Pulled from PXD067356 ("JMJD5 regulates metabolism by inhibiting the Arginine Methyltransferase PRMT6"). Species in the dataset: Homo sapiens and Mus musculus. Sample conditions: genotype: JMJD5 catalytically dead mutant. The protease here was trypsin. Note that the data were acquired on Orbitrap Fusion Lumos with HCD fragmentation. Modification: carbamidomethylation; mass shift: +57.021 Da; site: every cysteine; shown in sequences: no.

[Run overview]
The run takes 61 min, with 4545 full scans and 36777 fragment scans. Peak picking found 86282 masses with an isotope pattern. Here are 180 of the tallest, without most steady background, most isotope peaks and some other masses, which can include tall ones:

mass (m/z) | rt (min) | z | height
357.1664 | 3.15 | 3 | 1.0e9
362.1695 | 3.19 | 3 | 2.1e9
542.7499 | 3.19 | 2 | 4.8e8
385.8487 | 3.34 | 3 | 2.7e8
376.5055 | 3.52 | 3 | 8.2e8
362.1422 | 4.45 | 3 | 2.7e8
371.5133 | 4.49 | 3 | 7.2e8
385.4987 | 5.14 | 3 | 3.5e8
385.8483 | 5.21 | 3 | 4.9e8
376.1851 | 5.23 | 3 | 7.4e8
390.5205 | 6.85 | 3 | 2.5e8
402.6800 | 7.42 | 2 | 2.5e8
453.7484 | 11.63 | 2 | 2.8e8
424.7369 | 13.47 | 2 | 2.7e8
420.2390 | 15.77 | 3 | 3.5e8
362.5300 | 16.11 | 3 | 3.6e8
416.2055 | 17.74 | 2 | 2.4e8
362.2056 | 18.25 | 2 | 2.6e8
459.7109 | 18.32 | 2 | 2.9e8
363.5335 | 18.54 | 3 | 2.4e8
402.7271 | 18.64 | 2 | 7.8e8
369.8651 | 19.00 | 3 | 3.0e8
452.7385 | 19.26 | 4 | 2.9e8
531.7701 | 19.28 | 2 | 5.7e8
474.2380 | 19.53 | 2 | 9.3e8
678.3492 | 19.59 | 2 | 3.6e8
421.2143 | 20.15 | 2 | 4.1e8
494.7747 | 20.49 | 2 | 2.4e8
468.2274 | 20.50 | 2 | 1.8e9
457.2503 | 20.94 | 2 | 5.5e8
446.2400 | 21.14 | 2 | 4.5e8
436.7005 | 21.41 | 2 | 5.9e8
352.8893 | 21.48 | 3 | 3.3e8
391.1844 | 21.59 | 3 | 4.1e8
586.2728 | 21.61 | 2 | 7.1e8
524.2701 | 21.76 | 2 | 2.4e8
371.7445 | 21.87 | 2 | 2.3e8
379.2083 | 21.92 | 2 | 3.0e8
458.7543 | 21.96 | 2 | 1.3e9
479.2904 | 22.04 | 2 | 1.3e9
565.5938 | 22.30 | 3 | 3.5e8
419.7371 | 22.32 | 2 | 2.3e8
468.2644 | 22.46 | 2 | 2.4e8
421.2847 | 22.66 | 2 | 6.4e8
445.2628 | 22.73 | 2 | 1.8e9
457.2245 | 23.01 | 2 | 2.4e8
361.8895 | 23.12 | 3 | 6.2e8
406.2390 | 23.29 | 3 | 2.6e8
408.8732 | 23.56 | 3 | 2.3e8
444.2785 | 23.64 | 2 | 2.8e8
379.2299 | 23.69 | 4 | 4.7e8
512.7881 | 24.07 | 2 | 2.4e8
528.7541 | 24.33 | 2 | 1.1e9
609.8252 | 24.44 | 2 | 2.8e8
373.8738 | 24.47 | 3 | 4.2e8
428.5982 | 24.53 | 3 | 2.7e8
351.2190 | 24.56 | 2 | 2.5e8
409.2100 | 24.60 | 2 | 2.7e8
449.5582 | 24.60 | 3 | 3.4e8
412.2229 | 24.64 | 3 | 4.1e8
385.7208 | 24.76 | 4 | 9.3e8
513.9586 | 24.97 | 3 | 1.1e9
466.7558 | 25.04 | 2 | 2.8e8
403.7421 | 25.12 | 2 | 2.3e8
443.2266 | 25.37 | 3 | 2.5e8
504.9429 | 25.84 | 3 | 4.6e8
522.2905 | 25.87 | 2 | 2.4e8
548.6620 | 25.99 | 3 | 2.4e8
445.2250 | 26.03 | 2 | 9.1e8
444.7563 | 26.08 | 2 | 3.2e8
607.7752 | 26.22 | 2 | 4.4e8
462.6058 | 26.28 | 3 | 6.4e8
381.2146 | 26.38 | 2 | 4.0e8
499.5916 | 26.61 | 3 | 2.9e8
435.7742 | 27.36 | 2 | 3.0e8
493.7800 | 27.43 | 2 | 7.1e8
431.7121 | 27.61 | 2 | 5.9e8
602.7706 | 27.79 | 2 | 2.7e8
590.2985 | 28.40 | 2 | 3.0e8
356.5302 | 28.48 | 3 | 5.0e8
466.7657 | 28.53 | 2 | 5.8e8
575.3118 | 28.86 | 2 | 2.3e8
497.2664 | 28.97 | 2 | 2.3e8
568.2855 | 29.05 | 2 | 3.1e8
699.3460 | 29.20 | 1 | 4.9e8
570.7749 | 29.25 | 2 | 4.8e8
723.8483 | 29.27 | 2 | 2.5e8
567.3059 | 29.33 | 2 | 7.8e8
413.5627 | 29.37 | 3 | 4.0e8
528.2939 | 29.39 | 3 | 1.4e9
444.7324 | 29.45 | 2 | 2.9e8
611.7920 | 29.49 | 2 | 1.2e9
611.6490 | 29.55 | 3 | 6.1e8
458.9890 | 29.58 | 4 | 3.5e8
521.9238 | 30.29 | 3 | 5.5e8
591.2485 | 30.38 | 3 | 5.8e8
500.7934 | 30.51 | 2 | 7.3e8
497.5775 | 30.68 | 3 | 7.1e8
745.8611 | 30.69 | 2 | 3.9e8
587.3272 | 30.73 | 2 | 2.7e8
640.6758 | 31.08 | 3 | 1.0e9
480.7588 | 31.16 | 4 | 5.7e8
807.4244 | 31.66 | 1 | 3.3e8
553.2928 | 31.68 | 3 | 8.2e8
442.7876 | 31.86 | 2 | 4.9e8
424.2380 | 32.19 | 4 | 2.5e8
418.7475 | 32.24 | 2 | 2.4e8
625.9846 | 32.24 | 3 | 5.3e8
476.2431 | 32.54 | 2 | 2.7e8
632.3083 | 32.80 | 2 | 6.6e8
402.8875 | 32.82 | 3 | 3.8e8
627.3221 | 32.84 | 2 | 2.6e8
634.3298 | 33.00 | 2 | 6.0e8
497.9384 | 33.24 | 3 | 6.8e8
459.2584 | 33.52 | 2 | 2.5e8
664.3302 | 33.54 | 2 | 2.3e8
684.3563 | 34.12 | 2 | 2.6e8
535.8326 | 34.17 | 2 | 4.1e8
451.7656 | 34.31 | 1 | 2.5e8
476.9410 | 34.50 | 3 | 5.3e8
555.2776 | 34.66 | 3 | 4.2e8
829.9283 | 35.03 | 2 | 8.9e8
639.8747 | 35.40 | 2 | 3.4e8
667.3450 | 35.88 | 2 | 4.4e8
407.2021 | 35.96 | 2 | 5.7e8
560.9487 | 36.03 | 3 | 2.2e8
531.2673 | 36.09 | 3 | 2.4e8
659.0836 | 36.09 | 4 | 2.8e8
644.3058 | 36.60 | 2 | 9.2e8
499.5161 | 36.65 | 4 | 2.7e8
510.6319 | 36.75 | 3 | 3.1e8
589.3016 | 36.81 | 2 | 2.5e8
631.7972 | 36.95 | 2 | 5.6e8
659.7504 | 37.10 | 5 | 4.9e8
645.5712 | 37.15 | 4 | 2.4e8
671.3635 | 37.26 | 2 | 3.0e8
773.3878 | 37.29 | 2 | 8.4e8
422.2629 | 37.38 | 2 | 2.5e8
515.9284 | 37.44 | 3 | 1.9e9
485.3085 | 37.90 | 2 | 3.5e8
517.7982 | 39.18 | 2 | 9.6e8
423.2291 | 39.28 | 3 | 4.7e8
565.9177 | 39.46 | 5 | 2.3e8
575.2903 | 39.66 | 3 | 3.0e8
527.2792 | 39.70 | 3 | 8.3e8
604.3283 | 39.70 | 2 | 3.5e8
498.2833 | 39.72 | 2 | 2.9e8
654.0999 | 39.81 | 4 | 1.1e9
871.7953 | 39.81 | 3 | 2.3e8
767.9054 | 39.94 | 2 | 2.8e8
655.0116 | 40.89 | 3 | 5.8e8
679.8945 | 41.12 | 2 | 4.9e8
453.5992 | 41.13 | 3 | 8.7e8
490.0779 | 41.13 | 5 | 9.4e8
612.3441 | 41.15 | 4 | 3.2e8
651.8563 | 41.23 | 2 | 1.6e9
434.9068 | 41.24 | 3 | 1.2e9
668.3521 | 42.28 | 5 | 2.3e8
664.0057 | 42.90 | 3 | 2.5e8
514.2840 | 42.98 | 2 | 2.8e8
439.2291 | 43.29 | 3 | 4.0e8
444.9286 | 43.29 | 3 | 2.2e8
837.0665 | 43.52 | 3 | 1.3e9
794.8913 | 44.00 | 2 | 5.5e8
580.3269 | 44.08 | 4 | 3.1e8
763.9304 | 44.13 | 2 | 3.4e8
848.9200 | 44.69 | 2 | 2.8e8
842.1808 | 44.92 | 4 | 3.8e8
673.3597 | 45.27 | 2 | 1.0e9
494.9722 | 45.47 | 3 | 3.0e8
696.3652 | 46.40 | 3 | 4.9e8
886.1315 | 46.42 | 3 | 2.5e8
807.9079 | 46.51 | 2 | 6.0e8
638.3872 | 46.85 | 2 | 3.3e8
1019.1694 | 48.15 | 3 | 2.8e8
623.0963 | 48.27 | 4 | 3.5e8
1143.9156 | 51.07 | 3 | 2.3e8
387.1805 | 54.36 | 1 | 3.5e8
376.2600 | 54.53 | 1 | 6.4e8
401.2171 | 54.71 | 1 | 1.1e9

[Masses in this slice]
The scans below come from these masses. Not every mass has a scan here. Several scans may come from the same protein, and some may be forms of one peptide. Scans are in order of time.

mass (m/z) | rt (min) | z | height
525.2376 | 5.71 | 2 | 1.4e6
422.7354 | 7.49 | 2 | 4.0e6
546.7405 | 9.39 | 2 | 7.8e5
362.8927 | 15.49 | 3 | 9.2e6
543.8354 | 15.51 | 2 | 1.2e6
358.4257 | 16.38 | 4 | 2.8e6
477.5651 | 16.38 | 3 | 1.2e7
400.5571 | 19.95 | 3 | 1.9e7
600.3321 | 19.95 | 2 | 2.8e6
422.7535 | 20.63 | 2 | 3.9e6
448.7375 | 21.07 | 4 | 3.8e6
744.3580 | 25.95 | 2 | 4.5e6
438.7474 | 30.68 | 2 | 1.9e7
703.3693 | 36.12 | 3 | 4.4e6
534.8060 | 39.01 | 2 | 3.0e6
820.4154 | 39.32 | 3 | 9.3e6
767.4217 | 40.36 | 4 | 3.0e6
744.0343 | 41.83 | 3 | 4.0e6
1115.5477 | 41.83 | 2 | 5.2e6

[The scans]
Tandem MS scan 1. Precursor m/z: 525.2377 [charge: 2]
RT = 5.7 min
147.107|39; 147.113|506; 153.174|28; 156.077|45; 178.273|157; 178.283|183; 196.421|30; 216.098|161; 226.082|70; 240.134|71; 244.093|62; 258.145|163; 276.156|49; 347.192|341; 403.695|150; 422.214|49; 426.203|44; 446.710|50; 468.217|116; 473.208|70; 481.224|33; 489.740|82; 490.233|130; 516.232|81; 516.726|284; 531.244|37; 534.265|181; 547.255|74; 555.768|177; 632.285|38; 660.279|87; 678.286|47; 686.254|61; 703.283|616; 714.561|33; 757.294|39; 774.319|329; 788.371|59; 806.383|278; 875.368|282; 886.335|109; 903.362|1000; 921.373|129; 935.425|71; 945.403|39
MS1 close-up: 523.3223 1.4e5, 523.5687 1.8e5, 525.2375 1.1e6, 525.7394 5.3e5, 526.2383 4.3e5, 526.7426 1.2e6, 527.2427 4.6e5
Sequence: NEGRMDAEK, 0.99
From: Zinc finger protein 638 (ZNF638, Q14966)
Peaks accounted for:
  147.113 y(1)
  276.156 y(2)
  347.192 y(3)
  806.383 y(7)
  403.695 y(7) 2+
  935.425 y(8)
  468.217 y(8) 2+
  244.093 b(2)
  703.283 b(6)
  774.319 b(7)
  903.362 b(8)
  258.145 y(2)-H2O
  788.371 y(7)-H2O
  226.082 b(2)-H2O
  686.254 b(6)-NH3
  757.294 b(7)-NH3
  886.335 b(8)-NH3
  216.098 a(2)
  875.368 a(8)
  516.232 p-H2O 2+
  516.726 p-NH3 2+

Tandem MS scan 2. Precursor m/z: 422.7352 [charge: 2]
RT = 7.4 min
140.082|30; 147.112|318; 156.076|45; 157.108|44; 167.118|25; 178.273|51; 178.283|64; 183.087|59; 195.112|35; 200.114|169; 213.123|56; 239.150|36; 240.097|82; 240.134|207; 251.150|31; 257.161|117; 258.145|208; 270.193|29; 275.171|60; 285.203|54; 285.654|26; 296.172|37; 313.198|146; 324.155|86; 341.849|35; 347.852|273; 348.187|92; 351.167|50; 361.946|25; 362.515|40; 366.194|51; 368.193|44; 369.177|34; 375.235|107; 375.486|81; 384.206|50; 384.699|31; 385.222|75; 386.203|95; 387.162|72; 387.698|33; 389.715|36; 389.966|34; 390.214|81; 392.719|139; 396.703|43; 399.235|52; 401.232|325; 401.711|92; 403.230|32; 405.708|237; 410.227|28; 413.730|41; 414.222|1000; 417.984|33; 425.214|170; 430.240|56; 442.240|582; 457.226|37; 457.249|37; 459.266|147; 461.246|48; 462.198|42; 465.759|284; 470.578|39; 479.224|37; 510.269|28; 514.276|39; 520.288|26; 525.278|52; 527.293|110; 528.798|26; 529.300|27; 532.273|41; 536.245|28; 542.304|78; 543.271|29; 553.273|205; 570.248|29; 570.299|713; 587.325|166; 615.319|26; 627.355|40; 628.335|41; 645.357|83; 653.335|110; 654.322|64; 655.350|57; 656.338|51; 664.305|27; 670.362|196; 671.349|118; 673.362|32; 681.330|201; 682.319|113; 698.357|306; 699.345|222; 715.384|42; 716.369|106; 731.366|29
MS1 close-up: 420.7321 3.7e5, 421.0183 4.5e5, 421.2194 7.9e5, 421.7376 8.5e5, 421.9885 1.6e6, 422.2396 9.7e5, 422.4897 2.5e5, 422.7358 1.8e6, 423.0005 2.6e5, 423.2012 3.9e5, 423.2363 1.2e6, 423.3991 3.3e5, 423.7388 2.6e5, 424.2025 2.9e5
Sequence: LDRGQQK, 0.90
From: Myotubularin-related protein 12 (Mtmr12, Q80TA6, Mus musculus)
Peaks accounted for:
  147.112 y(1)
  275.171 y(2)
  403.230 y(3)
  366.194 y(6) 2+
  385.222 b(3)
  442.240 b(4)
  570.299 b(5)
  285.654 b(5) 2+
  698.357 b(6)
  257.161 y(2)-H2O
  258.145 y(2)-NH3
  386.203 y(3)-NH3
  368.193 b(3)-NH3
  425.214 b(4)-NH3
  553.273 b(5)-NH3
  681.330 b(6)-NH3
  542.304 a(5)
  670.362 a(6)
  413.730 p-H2O 2+
  414.222 p-NH3 2+

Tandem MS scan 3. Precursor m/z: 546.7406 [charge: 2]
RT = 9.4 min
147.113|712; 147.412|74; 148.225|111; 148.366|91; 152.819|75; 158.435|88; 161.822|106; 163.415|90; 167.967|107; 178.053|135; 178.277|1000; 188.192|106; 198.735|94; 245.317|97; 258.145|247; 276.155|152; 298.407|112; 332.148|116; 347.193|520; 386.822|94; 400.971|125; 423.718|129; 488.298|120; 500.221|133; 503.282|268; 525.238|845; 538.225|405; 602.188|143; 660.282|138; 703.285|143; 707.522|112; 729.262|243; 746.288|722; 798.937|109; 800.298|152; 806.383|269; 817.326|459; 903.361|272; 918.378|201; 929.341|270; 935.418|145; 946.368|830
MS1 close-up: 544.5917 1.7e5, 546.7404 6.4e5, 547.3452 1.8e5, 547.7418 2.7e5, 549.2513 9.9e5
Against scan 1, this peptide measures about 43.01 Da heavier. The peaks in common include scan 1's y(1), y(2), y(3), y(7) and y(8). Moved by the same mass: that scan's b(6) to 746.288, b(7) to 817.326, b(8) to 946.368.
Sequence: [+43.0058]-NEGRMDAEK, 0.90
From: Zinc finger protein 638 (ZNF638, Q14966)
Peaks accounted for:
  147.113 y(1)
  276.155 y(2)
  347.193 y(3)
  806.383 y(7)
  935.418 y(8)
  500.221 b(4)
  746.288 b(6)
  817.326 b(7)
  946.368 b(8)
  258.145 y(2)-H2O
  729.262 b(6)-NH3
  800.298 b(7)-NH3
  929.341 b(8)-NH3
  918.378 a(8)
  538.225 p-NH3 2+

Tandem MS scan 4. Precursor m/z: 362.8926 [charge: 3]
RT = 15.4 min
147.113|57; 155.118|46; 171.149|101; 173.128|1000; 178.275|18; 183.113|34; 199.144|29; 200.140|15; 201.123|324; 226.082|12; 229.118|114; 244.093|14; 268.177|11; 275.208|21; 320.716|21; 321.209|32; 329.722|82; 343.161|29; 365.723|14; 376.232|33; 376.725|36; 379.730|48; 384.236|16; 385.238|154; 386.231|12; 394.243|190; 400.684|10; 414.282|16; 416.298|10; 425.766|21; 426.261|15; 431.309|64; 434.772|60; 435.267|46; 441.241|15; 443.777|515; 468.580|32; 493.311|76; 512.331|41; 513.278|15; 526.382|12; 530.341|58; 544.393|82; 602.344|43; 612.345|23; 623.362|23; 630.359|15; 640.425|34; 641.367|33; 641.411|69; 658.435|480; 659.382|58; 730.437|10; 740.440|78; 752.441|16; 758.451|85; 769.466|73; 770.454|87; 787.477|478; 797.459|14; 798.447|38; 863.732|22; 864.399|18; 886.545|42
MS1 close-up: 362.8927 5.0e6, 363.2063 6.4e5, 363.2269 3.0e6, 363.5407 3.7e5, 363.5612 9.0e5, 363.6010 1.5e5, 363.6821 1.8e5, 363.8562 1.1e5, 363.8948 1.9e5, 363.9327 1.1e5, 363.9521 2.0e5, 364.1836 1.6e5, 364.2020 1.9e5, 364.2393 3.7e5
Sequence: TVVENIRKK, 0.99
From: Nuclear pore complex protein Nup107 (NUP107, P57740)
Peaks accounted for:
  147.113 y(1)
  275.208 y(2)
  431.309 y(3)
  544.393 y(4)
  658.435 y(5)
  329.722 y(5) 2+
  787.477 y(6)
  394.243 y(6) 2+
  886.545 y(7)
  443.777 y(7) 2+
  493.311 y(8) 2+
  201.123 b(2)
  414.282 y(3)-NH3
  526.382 y(4)-H2O
  641.411 y(5)-NH3
  321.209 y(5)-NH3 2+
  769.466 y(6)-H2O
  770.454 y(6)-NH3
  385.238 y(6)-H2O 2+
  434.772 y(7)-H2O 2+
  435.267 y(7)-NH3 2+
  183.113 b(2)-H2O
  173.128 a(2)
  171.149 internal VV-CO
  199.144 internal VV
  226.082 internal EN-H2O
  229.118 internal VE
  244.093 internal EN
  343.161 internal VEN
  384.236 internal NIR
  512.331 internal NIRK
  513.278 internal ENIR

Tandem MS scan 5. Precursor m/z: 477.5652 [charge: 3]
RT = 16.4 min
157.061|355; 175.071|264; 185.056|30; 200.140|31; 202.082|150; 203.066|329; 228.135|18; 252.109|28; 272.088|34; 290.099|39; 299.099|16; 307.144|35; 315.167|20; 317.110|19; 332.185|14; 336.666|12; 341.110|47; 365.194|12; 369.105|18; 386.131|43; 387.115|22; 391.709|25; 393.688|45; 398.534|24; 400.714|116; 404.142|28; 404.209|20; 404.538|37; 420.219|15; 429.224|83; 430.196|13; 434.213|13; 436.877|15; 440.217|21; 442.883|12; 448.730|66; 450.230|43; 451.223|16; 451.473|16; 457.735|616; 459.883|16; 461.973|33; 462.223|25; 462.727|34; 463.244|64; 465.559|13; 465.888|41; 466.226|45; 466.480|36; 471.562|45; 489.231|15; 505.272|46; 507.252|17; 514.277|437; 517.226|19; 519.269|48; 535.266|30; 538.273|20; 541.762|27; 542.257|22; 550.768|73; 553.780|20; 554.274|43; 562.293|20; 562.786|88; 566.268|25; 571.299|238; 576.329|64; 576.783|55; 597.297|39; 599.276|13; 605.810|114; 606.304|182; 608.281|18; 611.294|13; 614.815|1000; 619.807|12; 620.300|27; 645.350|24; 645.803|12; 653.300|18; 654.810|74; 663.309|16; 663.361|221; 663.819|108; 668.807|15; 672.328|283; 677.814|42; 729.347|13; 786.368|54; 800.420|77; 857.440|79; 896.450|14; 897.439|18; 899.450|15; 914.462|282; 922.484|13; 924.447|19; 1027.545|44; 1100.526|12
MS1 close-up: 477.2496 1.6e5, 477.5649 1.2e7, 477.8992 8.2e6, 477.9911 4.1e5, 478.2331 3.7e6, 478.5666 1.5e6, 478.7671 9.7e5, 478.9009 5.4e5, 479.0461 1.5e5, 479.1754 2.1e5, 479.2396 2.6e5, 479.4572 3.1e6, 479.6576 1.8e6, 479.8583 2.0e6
Sequence: SDSNLGGHSIRCK, 0.99
From: Zinc finger protein 638 (ZNF638, Q14966)
Peaks accounted for:
  307.144 y(2)
  463.244 y(3)
  576.329 y(4)
  663.361 y(5)
  332.185 y(5) 2+
  800.420 y(6)
  400.714 y(6) 2+
  857.440 y(7)
  429.224 y(7) 2+
  914.462 y(8)
  457.735 y(8) 2+
  1027.545 y(9)
  514.277 y(9) 2+
  571.299 y(10) 2+
  614.815 y(11) 2+
  672.328 y(12) 2+
  203.066 b(2)
  290.099 b(3)
  404.142 b(4)
  517.226 b(5)
  645.350 y(5)-H2O
  391.709 y(6)-H2O 2+
  420.219 y(7)-H2O 2+
  896.450 y(8)-H2O
  897.439 y(8)-NH3
  448.730 y(8)-H2O 2+
  505.272 y(9)-H2O 2+
  562.293 y(10)-H2O 2+
  605.810 y(11)-H2O 2+
  606.304 y(11)-NH3 2+
  663.819 y(12)-NH3 2+
  185.056 b(2)-H2O
  272.088 b(3)-H2O
  386.131 b(4)-H2O
  387.115 b(4)-NH3
  175.071 a(2)
  489.231 a(5)
  471.562 p-H2O 3+
  200.140 internal NL-CO
  202.082 internal SN
  228.135 internal NL
  252.109 internal GGH
  299.099 internal DSN-H2O
  315.167 internal SNL
  317.110 internal DSN
  365.194 internal LGGH
  430.196 internal DSNL

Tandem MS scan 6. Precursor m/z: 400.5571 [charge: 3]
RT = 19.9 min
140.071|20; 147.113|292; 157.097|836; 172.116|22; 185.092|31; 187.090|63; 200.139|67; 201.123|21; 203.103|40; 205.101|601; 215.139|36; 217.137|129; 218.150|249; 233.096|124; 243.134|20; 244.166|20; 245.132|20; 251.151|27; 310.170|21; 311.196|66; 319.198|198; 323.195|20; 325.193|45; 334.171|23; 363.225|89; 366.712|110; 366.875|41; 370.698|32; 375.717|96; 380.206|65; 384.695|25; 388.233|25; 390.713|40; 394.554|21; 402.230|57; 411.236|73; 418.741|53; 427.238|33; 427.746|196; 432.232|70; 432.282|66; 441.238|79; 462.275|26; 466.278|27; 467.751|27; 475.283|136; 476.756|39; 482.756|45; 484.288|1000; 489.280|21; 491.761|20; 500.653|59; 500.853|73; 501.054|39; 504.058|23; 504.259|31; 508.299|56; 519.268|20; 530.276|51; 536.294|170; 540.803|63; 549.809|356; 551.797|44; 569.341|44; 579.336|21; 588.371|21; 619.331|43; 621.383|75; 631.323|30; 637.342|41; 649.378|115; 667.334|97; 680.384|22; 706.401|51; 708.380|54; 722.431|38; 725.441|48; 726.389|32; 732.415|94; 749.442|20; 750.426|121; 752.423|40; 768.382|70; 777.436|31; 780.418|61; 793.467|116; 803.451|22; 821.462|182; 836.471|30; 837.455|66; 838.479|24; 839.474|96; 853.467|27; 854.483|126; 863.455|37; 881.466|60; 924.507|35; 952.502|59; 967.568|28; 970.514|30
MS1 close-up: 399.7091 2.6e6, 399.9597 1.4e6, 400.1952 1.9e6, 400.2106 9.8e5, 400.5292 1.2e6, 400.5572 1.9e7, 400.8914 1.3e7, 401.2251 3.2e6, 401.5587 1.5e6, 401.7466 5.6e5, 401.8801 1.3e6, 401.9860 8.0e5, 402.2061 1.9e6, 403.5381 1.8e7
Sequence: TMIERHLTAK, 0.99
From: Zinc finger protein 638 (ZNF638, Q14966)
Peaks accounted for:
  147.113 y(1)
  218.150 y(2)
  319.198 y(3)
  432.282 y(4)
  569.341 y(5)
  725.441 y(6)
  363.225 y(6) 2+
  854.483 y(7)
  427.746 y(7) 2+
  967.568 y(8)
  484.288 y(8) 2+
  323.195 y(8) 3+
  549.809 y(9) 2+
  366.875 y(9) 3+
  233.096 b(2)
  631.323 b(5)
  768.382 b(6)
  384.695 b(6) 2+
  881.466 b(7)
  441.238 b(7) 2+
  491.761 b(8) 2+
  200.139 y(2)-H2O
  201.123 y(2)-NH3
  836.471 y(7)-H2O
  837.455 y(7)-NH3
  418.741 y(7)-H2O 2+
  475.283 y(8)-H2O 2+
  540.803 y(9)-H2O 2+
  863.455 b(7)-H2O
  432.232 b(7)-H2O 2+
  482.756 b(8)-H2O 2+
  205.101 a(2)
  853.467 a(7)
  394.554 p-H2O 3+
  215.139 internal LT
  217.137 internal MI-CO
  243.134 internal IE
  245.132 internal MI
  251.151 internal HL
  508.299 internal RHLT
  530.276 internal MIER
  536.294 internal IERH

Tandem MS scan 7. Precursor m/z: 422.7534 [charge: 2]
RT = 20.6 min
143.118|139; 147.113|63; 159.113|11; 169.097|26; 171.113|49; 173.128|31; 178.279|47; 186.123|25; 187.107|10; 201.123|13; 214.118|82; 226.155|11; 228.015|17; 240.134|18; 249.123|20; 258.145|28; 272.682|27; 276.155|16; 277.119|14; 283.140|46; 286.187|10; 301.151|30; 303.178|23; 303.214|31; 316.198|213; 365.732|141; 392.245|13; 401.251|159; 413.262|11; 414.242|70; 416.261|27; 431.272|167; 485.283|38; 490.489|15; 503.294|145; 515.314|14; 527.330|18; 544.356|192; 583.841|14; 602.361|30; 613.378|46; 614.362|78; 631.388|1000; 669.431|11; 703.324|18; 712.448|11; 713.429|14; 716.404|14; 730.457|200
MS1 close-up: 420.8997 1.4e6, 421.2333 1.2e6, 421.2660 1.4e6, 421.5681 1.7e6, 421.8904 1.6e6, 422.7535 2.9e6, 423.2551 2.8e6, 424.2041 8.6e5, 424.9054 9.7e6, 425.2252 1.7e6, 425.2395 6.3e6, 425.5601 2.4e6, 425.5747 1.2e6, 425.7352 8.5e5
Sequence: [+43.0058]-AVSLQRK, 0.90
From: Zinc finger protein 638 (ZNF638, Q14966)
Peaks accounted for:
  147.113 y(1)
  303.214 y(2)
  431.272 y(3)
  544.356 y(4)
  272.682 y(4) 2+
  631.388 y(5)
  316.198 y(5) 2+
  730.457 y(6)
  365.732 y(6) 2+
  214.118 b(2)
  301.151 b(3)
  286.187 y(2)-NH3
  413.262 y(3)-H2O
  527.330 y(4)-NH3
  613.378 y(5)-H2O
  614.362 y(5)-NH3
  712.448 y(6)-H2O
  713.429 y(6)-NH3
  283.140 b(3)-H2O
  186.123 a(2)
  159.113 internal VS-CO
  169.097 internal VS-H2O
  173.128 internal SL-CO
  187.107 internal VS
  201.123 internal SL
  485.283 internal SLQR

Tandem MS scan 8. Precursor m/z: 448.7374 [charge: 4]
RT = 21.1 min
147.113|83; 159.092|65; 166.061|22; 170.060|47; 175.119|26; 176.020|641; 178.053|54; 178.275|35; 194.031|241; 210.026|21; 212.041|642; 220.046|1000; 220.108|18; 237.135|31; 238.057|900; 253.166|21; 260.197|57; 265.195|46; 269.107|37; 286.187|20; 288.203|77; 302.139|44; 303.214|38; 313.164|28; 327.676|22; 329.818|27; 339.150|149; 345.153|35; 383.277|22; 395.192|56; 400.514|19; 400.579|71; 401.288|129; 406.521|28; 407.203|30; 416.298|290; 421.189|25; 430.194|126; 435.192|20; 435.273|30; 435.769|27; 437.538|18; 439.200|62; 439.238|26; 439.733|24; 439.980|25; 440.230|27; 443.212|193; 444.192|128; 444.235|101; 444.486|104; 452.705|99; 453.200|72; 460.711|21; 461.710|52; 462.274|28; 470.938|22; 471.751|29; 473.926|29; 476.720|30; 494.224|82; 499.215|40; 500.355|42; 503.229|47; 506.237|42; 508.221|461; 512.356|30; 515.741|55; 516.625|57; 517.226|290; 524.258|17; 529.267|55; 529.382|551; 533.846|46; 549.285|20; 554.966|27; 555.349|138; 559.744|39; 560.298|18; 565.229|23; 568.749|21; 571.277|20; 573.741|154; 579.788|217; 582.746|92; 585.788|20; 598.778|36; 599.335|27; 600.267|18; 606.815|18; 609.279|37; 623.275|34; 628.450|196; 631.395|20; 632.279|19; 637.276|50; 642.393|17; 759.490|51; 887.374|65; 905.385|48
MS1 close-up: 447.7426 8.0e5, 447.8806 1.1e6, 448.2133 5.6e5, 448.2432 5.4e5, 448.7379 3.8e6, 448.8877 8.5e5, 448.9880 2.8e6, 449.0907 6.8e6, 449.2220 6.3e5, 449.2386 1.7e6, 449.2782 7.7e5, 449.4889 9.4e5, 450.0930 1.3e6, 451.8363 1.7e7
Sequence: EDHERTHQMVLLRK, 0.99
From: Nuclear pore complex protein Nup107 (NUP107, P57740)
Peaks accounted for:
  147.113 y(1)
  303.214 y(2)
  416.298 y(3)
  529.382 y(4)
  265.195 y(4) 2+
  628.450 y(5)
  759.490 y(6)
  470.938 y(11) 3+
  516.625 y(12) 3+
  554.966 y(13) 3+
  905.385 b(7)
  453.200 b(7) 2+
  517.226 b(8) 2+
  345.153 b(8) 3+
  582.746 b(9) 2+
  632.279 b(10) 2+
  549.285 b(13) 3+
  286.187 y(2)-NH3
  512.356 y(4)-NH3
  435.769 y(7)-NH3 2+
  887.374 b(7)-H2O
  444.192 b(7)-H2O 2+
  508.221 b(8)-H2O 2+
  573.741 b(9)-H2O 2+
  623.275 b(10)-H2O 2+
  444.235 p-H2O 4+
  444.486 p-NH3 4+
  383.277 internal LLR
  524.258 internal HERT

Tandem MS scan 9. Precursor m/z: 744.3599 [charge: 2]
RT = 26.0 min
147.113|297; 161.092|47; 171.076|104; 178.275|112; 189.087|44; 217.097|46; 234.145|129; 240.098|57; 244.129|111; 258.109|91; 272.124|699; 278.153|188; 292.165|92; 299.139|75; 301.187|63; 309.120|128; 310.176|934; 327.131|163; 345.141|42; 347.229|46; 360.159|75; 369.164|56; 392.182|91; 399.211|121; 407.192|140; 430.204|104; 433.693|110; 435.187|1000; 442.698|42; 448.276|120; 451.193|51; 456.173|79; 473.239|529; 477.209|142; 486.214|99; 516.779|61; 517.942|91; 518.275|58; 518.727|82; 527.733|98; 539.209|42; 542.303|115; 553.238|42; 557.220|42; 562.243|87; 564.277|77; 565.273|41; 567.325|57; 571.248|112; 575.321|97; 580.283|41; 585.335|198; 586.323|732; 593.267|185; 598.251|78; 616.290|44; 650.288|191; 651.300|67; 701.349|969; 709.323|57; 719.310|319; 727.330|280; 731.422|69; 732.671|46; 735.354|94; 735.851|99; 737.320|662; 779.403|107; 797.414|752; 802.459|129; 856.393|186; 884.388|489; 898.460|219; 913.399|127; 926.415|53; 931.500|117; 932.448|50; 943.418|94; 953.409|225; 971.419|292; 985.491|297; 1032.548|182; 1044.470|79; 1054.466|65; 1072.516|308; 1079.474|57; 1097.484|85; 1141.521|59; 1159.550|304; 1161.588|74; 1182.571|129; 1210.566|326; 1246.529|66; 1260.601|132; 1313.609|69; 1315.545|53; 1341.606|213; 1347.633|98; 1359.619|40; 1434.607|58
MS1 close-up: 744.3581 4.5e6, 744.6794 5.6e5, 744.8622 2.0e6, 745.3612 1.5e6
Sequence: [-17.0265]-QSQETEARPSIMK, 0.99
From: Zinc finger protein 638 (ZNF638, Q14966)
Peaks accounted for:
  147.113 y(1)
  278.153 y(2)
  575.321 y(5)
  731.422 y(6)
  802.459 y(7)
  931.500 y(8)
  1032.548 y(9)
  516.779 y(9) 2+
  1161.588 y(10)
  327.131 b(3)
  456.173 b(4)
  557.220 b(5)
  913.399 b(8)
  1097.484 b(10)
  1210.566 b(11)
  1341.606 b(12)
  309.120 b(3)-H2O
  539.209 b(5)-H2O
  1079.474 b(10)-H2O
  171.076 a(2)
  1182.571 a(11)
  1313.609 a(12)
  735.354 p-H2O 2+
  735.851 p-NH3 2+
Probable co-eluting peptide: RDSAYGSFSTSSSTPDHTLSK [z=3] - y(2) 234.145, y(3) 347.229, b(4) 430.204, y(4) 448.276, y(5) 585.335, b(5) 593.267, b(6) 650.288, b(7) 737.320, y(7) 797.414, b(8) 884.388, y(8) 898.460, b(9) 971.419, y(9) 985.491, y(11) 1159.550, b(12) 1246.529, y(12) 1260.601, y(13) 1347.633, b(14) 1434.607

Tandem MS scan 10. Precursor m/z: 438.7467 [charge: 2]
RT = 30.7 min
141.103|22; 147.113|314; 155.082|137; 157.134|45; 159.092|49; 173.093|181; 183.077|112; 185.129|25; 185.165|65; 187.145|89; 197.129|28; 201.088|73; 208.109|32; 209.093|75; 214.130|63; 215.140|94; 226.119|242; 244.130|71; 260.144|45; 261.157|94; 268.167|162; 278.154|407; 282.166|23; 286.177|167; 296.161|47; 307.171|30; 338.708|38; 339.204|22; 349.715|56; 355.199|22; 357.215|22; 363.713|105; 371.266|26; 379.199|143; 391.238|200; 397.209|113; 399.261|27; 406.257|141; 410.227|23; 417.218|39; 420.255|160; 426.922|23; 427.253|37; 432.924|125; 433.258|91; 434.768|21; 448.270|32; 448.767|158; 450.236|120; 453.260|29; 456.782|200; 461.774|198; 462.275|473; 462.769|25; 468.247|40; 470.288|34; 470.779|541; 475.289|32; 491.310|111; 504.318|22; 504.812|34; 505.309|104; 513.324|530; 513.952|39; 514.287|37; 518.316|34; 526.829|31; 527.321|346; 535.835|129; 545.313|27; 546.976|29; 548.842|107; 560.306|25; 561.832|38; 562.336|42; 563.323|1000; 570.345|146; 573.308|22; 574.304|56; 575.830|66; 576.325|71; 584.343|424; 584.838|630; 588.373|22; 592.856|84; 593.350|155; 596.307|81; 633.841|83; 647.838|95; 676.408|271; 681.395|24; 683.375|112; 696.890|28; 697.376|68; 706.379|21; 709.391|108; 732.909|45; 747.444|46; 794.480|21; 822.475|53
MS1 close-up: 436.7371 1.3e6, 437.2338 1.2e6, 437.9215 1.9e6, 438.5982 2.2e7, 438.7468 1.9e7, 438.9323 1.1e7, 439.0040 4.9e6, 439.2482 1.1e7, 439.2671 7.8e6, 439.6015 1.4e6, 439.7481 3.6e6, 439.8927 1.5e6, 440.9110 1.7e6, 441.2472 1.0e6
Sequence: EAITAIMK, 0.99
From: Zinc finger protein 638 (ZNF638, Q14966)
Peaks accounted for:
  147.113 y(1)
  278.154 y(2)
  391.238 y(3)
  462.275 y(4)
  563.323 y(5)
  282.166 y(5) 2+
  676.408 y(6)
  338.708 y(6) 2+
  747.444 y(7)
  201.088 b(2)
  260.144 y(2)-H2O
  545.313 y(5)-H2O
  183.077 b(2)-H2O
  296.161 b(3)-H2O
  397.209 b(4)-H2O
  468.247 b(5)-H2O
  173.093 a(2)
  286.177 a(3)
  357.215 internal AITA
  399.261 internal ITAI
  417.218 internal TAIM

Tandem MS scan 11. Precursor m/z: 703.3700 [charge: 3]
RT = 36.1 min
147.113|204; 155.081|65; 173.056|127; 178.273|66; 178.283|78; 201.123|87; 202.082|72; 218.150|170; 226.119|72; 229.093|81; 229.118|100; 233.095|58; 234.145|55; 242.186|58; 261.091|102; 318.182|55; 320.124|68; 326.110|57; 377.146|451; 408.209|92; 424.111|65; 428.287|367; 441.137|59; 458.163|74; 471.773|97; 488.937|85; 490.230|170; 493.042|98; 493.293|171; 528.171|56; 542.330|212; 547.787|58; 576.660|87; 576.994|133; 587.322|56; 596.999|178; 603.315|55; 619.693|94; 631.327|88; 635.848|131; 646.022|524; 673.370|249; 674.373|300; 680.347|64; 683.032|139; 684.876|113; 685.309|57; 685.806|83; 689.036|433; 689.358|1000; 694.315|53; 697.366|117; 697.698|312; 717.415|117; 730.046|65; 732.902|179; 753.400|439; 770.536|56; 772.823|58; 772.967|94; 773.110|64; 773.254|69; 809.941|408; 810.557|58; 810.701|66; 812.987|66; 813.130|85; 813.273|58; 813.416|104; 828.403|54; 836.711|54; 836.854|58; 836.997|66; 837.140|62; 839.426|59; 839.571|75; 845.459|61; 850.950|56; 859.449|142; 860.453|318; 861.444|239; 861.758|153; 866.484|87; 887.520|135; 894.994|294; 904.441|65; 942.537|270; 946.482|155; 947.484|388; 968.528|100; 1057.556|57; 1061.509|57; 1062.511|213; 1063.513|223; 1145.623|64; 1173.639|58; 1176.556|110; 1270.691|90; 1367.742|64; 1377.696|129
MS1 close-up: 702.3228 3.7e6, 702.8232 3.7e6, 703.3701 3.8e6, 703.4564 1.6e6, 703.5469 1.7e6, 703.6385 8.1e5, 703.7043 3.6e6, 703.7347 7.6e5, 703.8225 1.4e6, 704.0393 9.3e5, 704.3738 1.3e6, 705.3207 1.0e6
Sequence: [+43.0058]-EFGLLKPTSARSGLAESSSK, 0.40
From: Zinc finger protein 638 (ZNF638, Q14966), if the peptide is right
Peaks accounted for:
  147.113 y(1)
  234.145 y(2)
  408.209 y(4)
  1377.696 y(14)
  689.358 y(14) 2+
  753.400 y(15) 2+
  809.941 y(16) 2+
  866.484 y(17) 2+
  894.994 y(18) 2+
  596.999 y(18) 3+
  968.528 y(19) 2+
  646.022 y(19) 3+
  173.056 b(1)
  320.124 b(2)
  377.146 b(3)
  490.230 b(4)
  603.315 b(5)
  850.950 b(16) 2+
  680.347 y(14)-H2O 2+
  697.366 p-H2O 3+
  697.698 p-NH3 3+
  318.182 internal FGL

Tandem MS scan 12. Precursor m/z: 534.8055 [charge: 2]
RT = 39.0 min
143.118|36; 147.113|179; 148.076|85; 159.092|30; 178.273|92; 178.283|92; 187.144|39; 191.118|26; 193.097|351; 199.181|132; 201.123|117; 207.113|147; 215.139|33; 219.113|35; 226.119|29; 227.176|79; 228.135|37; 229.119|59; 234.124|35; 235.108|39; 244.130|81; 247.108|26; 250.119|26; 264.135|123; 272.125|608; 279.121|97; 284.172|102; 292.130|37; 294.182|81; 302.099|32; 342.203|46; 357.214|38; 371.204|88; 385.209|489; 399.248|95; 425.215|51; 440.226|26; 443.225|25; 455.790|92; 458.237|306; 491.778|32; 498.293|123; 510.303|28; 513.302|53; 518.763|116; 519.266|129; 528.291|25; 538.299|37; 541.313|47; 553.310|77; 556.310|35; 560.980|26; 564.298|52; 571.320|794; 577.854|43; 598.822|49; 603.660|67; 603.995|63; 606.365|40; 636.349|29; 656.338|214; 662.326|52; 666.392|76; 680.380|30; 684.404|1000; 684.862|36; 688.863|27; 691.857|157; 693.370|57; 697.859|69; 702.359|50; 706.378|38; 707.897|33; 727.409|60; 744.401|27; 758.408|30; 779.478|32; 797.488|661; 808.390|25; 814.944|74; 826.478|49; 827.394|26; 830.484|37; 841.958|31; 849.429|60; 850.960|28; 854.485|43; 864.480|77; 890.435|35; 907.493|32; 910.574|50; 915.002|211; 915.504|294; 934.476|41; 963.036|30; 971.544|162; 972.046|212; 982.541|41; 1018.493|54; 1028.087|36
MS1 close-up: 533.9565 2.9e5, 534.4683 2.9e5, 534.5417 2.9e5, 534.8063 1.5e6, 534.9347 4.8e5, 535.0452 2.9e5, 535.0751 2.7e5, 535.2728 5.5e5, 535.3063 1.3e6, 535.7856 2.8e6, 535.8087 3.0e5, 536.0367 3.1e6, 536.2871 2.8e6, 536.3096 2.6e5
Sequence: [+43.0058]-DILILSSHK, 0.90
From: Zinc finger protein 638 (ZNF638, Q14966)
Peaks accounted for:
  147.113 y(1)
  284.172 y(2)
  371.204 y(3)
  458.237 y(4)
  571.320 y(5)
  684.404 y(6)
  797.488 y(7)
  399.248 y(7) 2+
  910.574 y(8)
  455.790 y(8) 2+
  272.125 b(2)
  385.209 b(3)
  498.293 b(4)
  440.226 y(4)-H2O
  553.310 y(5)-H2O
  666.392 y(6)-H2O
  779.478 y(7)-H2O
  244.130 a(2)
  357.214 a(3)
  199.181 internal IL-CO
  201.123 internal LS
  227.176 internal IL
  425.215 internal LSSH

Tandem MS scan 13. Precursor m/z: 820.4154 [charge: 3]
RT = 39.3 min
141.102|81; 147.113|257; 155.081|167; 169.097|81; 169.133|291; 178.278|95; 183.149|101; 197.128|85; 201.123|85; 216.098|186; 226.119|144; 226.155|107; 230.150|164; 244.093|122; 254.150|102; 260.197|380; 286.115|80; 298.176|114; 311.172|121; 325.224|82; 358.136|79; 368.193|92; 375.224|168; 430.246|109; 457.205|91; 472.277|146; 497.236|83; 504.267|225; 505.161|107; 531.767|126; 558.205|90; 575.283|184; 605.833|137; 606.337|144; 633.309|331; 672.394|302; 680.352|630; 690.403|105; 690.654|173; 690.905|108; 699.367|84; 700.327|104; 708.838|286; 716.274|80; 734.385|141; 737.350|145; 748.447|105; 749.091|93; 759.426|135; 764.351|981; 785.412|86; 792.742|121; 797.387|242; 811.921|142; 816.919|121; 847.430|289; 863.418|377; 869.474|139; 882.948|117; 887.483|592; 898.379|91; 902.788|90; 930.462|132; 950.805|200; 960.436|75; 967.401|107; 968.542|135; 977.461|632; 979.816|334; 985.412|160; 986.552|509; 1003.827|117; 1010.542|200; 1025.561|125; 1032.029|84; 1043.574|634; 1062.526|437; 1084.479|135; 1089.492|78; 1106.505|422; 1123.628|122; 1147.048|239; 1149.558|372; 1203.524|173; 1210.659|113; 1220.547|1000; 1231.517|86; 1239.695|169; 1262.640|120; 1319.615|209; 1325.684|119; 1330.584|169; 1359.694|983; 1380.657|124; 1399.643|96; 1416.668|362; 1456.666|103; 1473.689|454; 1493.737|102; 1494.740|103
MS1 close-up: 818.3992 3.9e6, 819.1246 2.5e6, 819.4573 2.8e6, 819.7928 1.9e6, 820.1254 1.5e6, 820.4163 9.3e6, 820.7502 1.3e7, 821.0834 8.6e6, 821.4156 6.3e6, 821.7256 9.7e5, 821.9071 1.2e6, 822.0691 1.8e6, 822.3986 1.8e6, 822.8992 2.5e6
Sequence: TKLESLSQVGPVNENVMEEDLK, 0.99
From: Zinc finger protein 638 (ZNF638, Q14966)
Peaks accounted for:
  147.113 y(1)
  260.197 y(2)
  375.224 y(3)
  504.267 y(4)
  633.309 y(5)
  764.351 y(6)
  863.418 y(7)
  977.461 y(8)
  1106.505 y(9)
  1220.547 y(10)
  1319.615 y(11)
  1416.668 y(12)
  708.838 y(12) 2+
  1473.689 y(13)
  737.350 y(13) 2+
  230.150 b(2)
  472.277 b(4)
  672.394 b(6)
  759.426 b(7)
  887.483 b(8)
  986.552 b(9)
  1043.574 b(10)
  1239.695 b(12)
  960.436 y(8)-NH3
  1203.524 y(10)-NH3
  1399.643 y(12)-NH3
  700.327 y(12)-NH3 2+
  1456.666 y(13)-NH3
  325.224 b(3)-H2O
  869.474 b(8)-H2O
  968.542 b(9)-H2O
  1025.561 b(10)-H2O
  155.081 internal GP
  169.133 internal PV-CO
  197.128 internal PV
  201.123 internal SL
  216.098 internal SQ
  244.093 internal NE
  254.150 internal VGP
  311.172 internal PVN
  358.136 internal NEN
  368.193 internal GPVN
  457.205 internal VNEN
  505.161 internal MEED
Probable co-eluting peptide: APSEEDSLSSVPISPYKDEPWK [z=3] - b(2) 169.097, y(3) 430.246, b(7) 716.274, y(8) 1062.526, y(9) 1149.558, y(10) 1262.640, y(11) 1359.694

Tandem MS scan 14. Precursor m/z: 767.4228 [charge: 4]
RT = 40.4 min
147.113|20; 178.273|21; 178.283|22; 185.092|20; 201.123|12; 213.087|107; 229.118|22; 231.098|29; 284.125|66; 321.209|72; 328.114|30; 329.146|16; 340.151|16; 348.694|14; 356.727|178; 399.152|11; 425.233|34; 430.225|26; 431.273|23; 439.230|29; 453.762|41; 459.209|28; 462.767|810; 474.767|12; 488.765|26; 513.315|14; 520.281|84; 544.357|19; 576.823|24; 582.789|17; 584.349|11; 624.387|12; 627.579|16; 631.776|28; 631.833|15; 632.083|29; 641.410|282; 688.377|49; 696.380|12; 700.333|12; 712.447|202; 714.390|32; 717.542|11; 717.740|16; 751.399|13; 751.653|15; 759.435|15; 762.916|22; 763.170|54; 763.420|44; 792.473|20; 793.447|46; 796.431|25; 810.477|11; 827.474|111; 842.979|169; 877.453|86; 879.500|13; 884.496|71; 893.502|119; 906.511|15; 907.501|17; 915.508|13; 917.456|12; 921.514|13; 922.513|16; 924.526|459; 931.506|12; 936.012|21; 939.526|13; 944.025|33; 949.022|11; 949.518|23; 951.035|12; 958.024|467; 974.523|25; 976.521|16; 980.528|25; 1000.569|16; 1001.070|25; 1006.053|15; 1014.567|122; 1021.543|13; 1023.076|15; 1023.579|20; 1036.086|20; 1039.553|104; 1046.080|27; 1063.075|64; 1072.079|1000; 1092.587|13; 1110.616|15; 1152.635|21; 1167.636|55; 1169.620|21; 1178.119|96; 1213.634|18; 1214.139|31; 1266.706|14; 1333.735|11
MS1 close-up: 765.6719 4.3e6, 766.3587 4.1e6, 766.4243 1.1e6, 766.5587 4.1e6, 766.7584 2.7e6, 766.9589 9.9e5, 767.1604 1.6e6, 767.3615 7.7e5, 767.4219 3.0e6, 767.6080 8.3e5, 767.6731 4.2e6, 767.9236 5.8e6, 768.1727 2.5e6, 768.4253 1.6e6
Sequence: QRQLTSYVGSVRPLVTELDPDAPIRQK, 0.99
From: Nuclear pore complex protein Nup107 (NUP107, P57740)
Peaks accounted for:
  147.113 y(1)
  431.273 y(3)
  544.357 y(4)
  641.410 y(5)
  321.209 y(5) 2+
  712.447 y(6)
  356.727 y(6) 2+
  827.474 y(7)
  924.526 y(8)
  462.767 y(8) 2+
  1039.553 y(9)
  520.281 y(9) 2+
  1152.635 y(10)
  576.823 y(10) 2+
  1046.080 y(19) 2+
  714.390 b(6)
  877.453 b(7)
  439.230 b(7) 2+
  976.521 b(8)
  488.765 b(8) 2+
  688.377 b(12) 2+
  793.447 b(14) 2+
  842.979 b(15) 2+
  893.502 b(16) 2+
  958.024 b(17) 2+
  1014.567 b(18) 2+
  1072.079 b(19) 2+
  1178.119 b(21) 2+
  1213.634 b(22) 2+
  931.506 b(25) 3+
  624.387 y(5)-NH3
  906.511 y(8)-H2O
  907.501 y(8)-NH3
  453.762 y(8)-H2O 2+
  1021.543 y(9)-H2O
  915.508 y(16)-H2O 2+
  696.380 b(6)-H2O
  348.694 b(6)-H2O 2+
  430.225 b(7)-H2O 2+
  884.496 b(16)-H2O 2+
  949.022 b(17)-H2O 2+
  949.518 b(17)-NH3 2+
  1006.053 b(18)-NH3 2+
  1063.075 b(19)-H2O 2+
  762.916 p-H2O 4+
  763.170 p-NH3 4+
  185.092 internal DP-CO
  201.123 internal VT
  213.087 internal DP
  229.118 internal LD
  231.098 internal TE
  284.125 internal PDA
  328.114 internal DPD
  399.152 internal DPDA
  459.209 internal TELD
  763.420 p-NH3 4+ iso1
  1214.139 b(22) 2+ iso1

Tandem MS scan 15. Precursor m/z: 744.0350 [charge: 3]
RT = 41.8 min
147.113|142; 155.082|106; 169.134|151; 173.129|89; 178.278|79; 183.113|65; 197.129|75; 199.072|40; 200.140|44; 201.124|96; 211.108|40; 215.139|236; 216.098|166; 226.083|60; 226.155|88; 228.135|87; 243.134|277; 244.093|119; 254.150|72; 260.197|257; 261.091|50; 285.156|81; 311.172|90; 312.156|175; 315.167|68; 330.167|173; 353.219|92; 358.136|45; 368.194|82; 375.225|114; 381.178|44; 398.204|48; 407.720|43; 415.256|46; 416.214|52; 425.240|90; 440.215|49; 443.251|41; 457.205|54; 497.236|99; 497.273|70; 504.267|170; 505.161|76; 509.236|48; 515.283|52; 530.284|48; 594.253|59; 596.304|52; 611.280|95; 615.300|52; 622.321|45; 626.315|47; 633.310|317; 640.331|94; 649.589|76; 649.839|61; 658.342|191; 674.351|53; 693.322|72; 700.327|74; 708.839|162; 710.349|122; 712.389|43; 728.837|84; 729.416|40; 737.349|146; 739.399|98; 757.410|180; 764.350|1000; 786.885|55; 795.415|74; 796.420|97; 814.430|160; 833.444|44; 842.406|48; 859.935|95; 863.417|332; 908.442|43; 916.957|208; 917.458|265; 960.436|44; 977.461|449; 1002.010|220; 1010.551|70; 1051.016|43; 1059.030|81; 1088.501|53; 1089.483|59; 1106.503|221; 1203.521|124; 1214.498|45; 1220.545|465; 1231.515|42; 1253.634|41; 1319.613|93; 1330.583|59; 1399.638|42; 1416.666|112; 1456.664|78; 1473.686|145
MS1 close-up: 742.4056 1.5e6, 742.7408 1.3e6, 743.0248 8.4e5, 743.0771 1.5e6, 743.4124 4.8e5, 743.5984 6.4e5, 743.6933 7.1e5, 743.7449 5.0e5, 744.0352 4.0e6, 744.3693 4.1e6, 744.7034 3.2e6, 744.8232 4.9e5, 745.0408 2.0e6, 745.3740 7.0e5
Relative to scan 13, this peptide measures about 229.14 Da lighter. Recurring here: scan 13's y(8), y(9), y(10), y(11), y(12), y(12) 2+, y(13) and y(13) 2+. Moved by the same mass: that scan's b(4) to 243.134 (b(2) here), b(6) to 443.251 (b(4) here), b(7) to 530.284 (b(5) here), b(8) to 658.342 (b(6) here), b(9) to 757.410 (b(7) here).
Sequence: LESLSQVGPVNENVMEEDLK, 0.99
From: Zinc finger protein 638 (ZNF638, Q14966)
Peaks accounted for:
  147.113 y(1)
  260.197 y(2)
  375.225 y(3)
  504.267 y(4)
  633.310 y(5)
  764.350 y(6)
  863.417 y(7)
  977.461 y(8)
  1106.503 y(9)
  1220.545 y(10)
  1319.613 y(11)
  1416.666 y(12)
  708.839 y(12) 2+
  1473.686 y(13)
  737.349 y(13) 2+
  786.885 y(14) 2+
  243.134 b(2)
  330.167 b(3)
  443.251 b(4)
  530.284 b(5)
  658.342 b(6)
  757.410 b(7)
  814.430 b(8)
  1010.551 b(10)
  1253.634 b(12)
  615.300 y(5)-H2O
  960.436 y(8)-NH3
  1088.501 y(9)-H2O
  1089.483 y(9)-NH3
  1203.521 y(10)-NH3
  1399.638 y(12)-NH3
  700.327 y(12)-NH3 2+
  1456.664 y(13)-NH3
  728.837 y(13)-NH3 2+
  842.406 y(15)-NH3 2+
  312.156 b(3)-H2O
  425.240 b(4)-H2O
  640.331 b(6)-H2O
  739.399 b(7)-H2O
  796.420 b(8)-H2O
  215.139 a(2)
  415.256 a(4)
  729.416 a(7)
  155.082 internal GP
  169.134 internal PV-CO
  173.129 internal SL-CO
  183.113 internal SL-H2O
  197.129 internal PV
  200.140 internal QV-CO
  201.124 internal SL
  216.098 internal SQ
  226.083 internal NE-H2O
  228.135 internal QV
  244.093 internal NE
  254.150 internal VGP
  261.091 internal ME
  285.156 internal QVG
  311.172 internal PVN
  315.167 internal SQV
  353.219 internal VGPV
  358.136 internal NEN
  368.194 internal GPVN
  416.214 internal SLSQ
  440.215 internal PVNE
  457.205 internal VNEN
  505.161 internal MEED

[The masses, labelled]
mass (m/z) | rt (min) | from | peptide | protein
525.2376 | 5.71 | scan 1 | NEGRMDAEK | ZNF638
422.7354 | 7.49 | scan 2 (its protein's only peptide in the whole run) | LDRGQQK | Mtmr12 (rests on one peptide)
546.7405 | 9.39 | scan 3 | [+43.0058]-NEGRMDAEK | ZNF638
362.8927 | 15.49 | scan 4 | TVVENIRKK | NUP107
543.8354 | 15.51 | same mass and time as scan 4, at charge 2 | TVVENIRKK | NUP107
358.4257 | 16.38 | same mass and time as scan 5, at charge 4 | SDSNLGGHSIRCK | ZNF638
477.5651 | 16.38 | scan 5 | SDSNLGGHSIRCK | ZNF638
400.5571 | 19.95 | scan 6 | TMIERHLTAK | ZNF638
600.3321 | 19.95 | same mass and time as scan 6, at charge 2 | TMIERHLTAK | ZNF638
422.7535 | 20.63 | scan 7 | [+43.0058]-AVSLQRK | ZNF638
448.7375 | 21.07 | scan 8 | EDHERTHQMVLLRK | NUP107
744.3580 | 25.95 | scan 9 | [-17.0265]-QSQETEARPSIMK | ZNF638
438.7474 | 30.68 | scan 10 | EAITAIMK | ZNF638
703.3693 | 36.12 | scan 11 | [+43.0058]-EFGLLKPTSARSGLAESSSK (only a guess) | ZNF638, if the peptide is right
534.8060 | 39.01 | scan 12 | [+43.0058]-DILILSSHK | ZNF638
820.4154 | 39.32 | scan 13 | TKLESLSQVGPVNENVMEEDLK | ZNF638
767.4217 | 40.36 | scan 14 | QRQLTSYVGSVRPLVTELDPDAPIRQK | NUP107
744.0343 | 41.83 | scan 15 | LESLSQVGPVNENVMEEDLK | ZNF638
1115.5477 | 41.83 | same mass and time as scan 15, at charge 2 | LESLSQVGPVNENVMEEDLK | ZNF638

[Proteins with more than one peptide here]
- Scans 1, 3, 5, 6, 7, 9, 10, 12, 13 and 15: 9 peptides of Zinc finger protein 638 (ZNF638, Q14966). These scans cover residues 628-640, 659-665, 723-730, 934-942, 1334-1342, 1489-1501 and 1819-1850 of its 1978 residues. Scan 11 may belong here too.
- Scans 4, 8 and 14: 3 peptides of Nuclear pore complex protein Nup107 (NUP107, P57740). These scans cover residues 306-332, 638-646 and 838-851 of its 925 residues.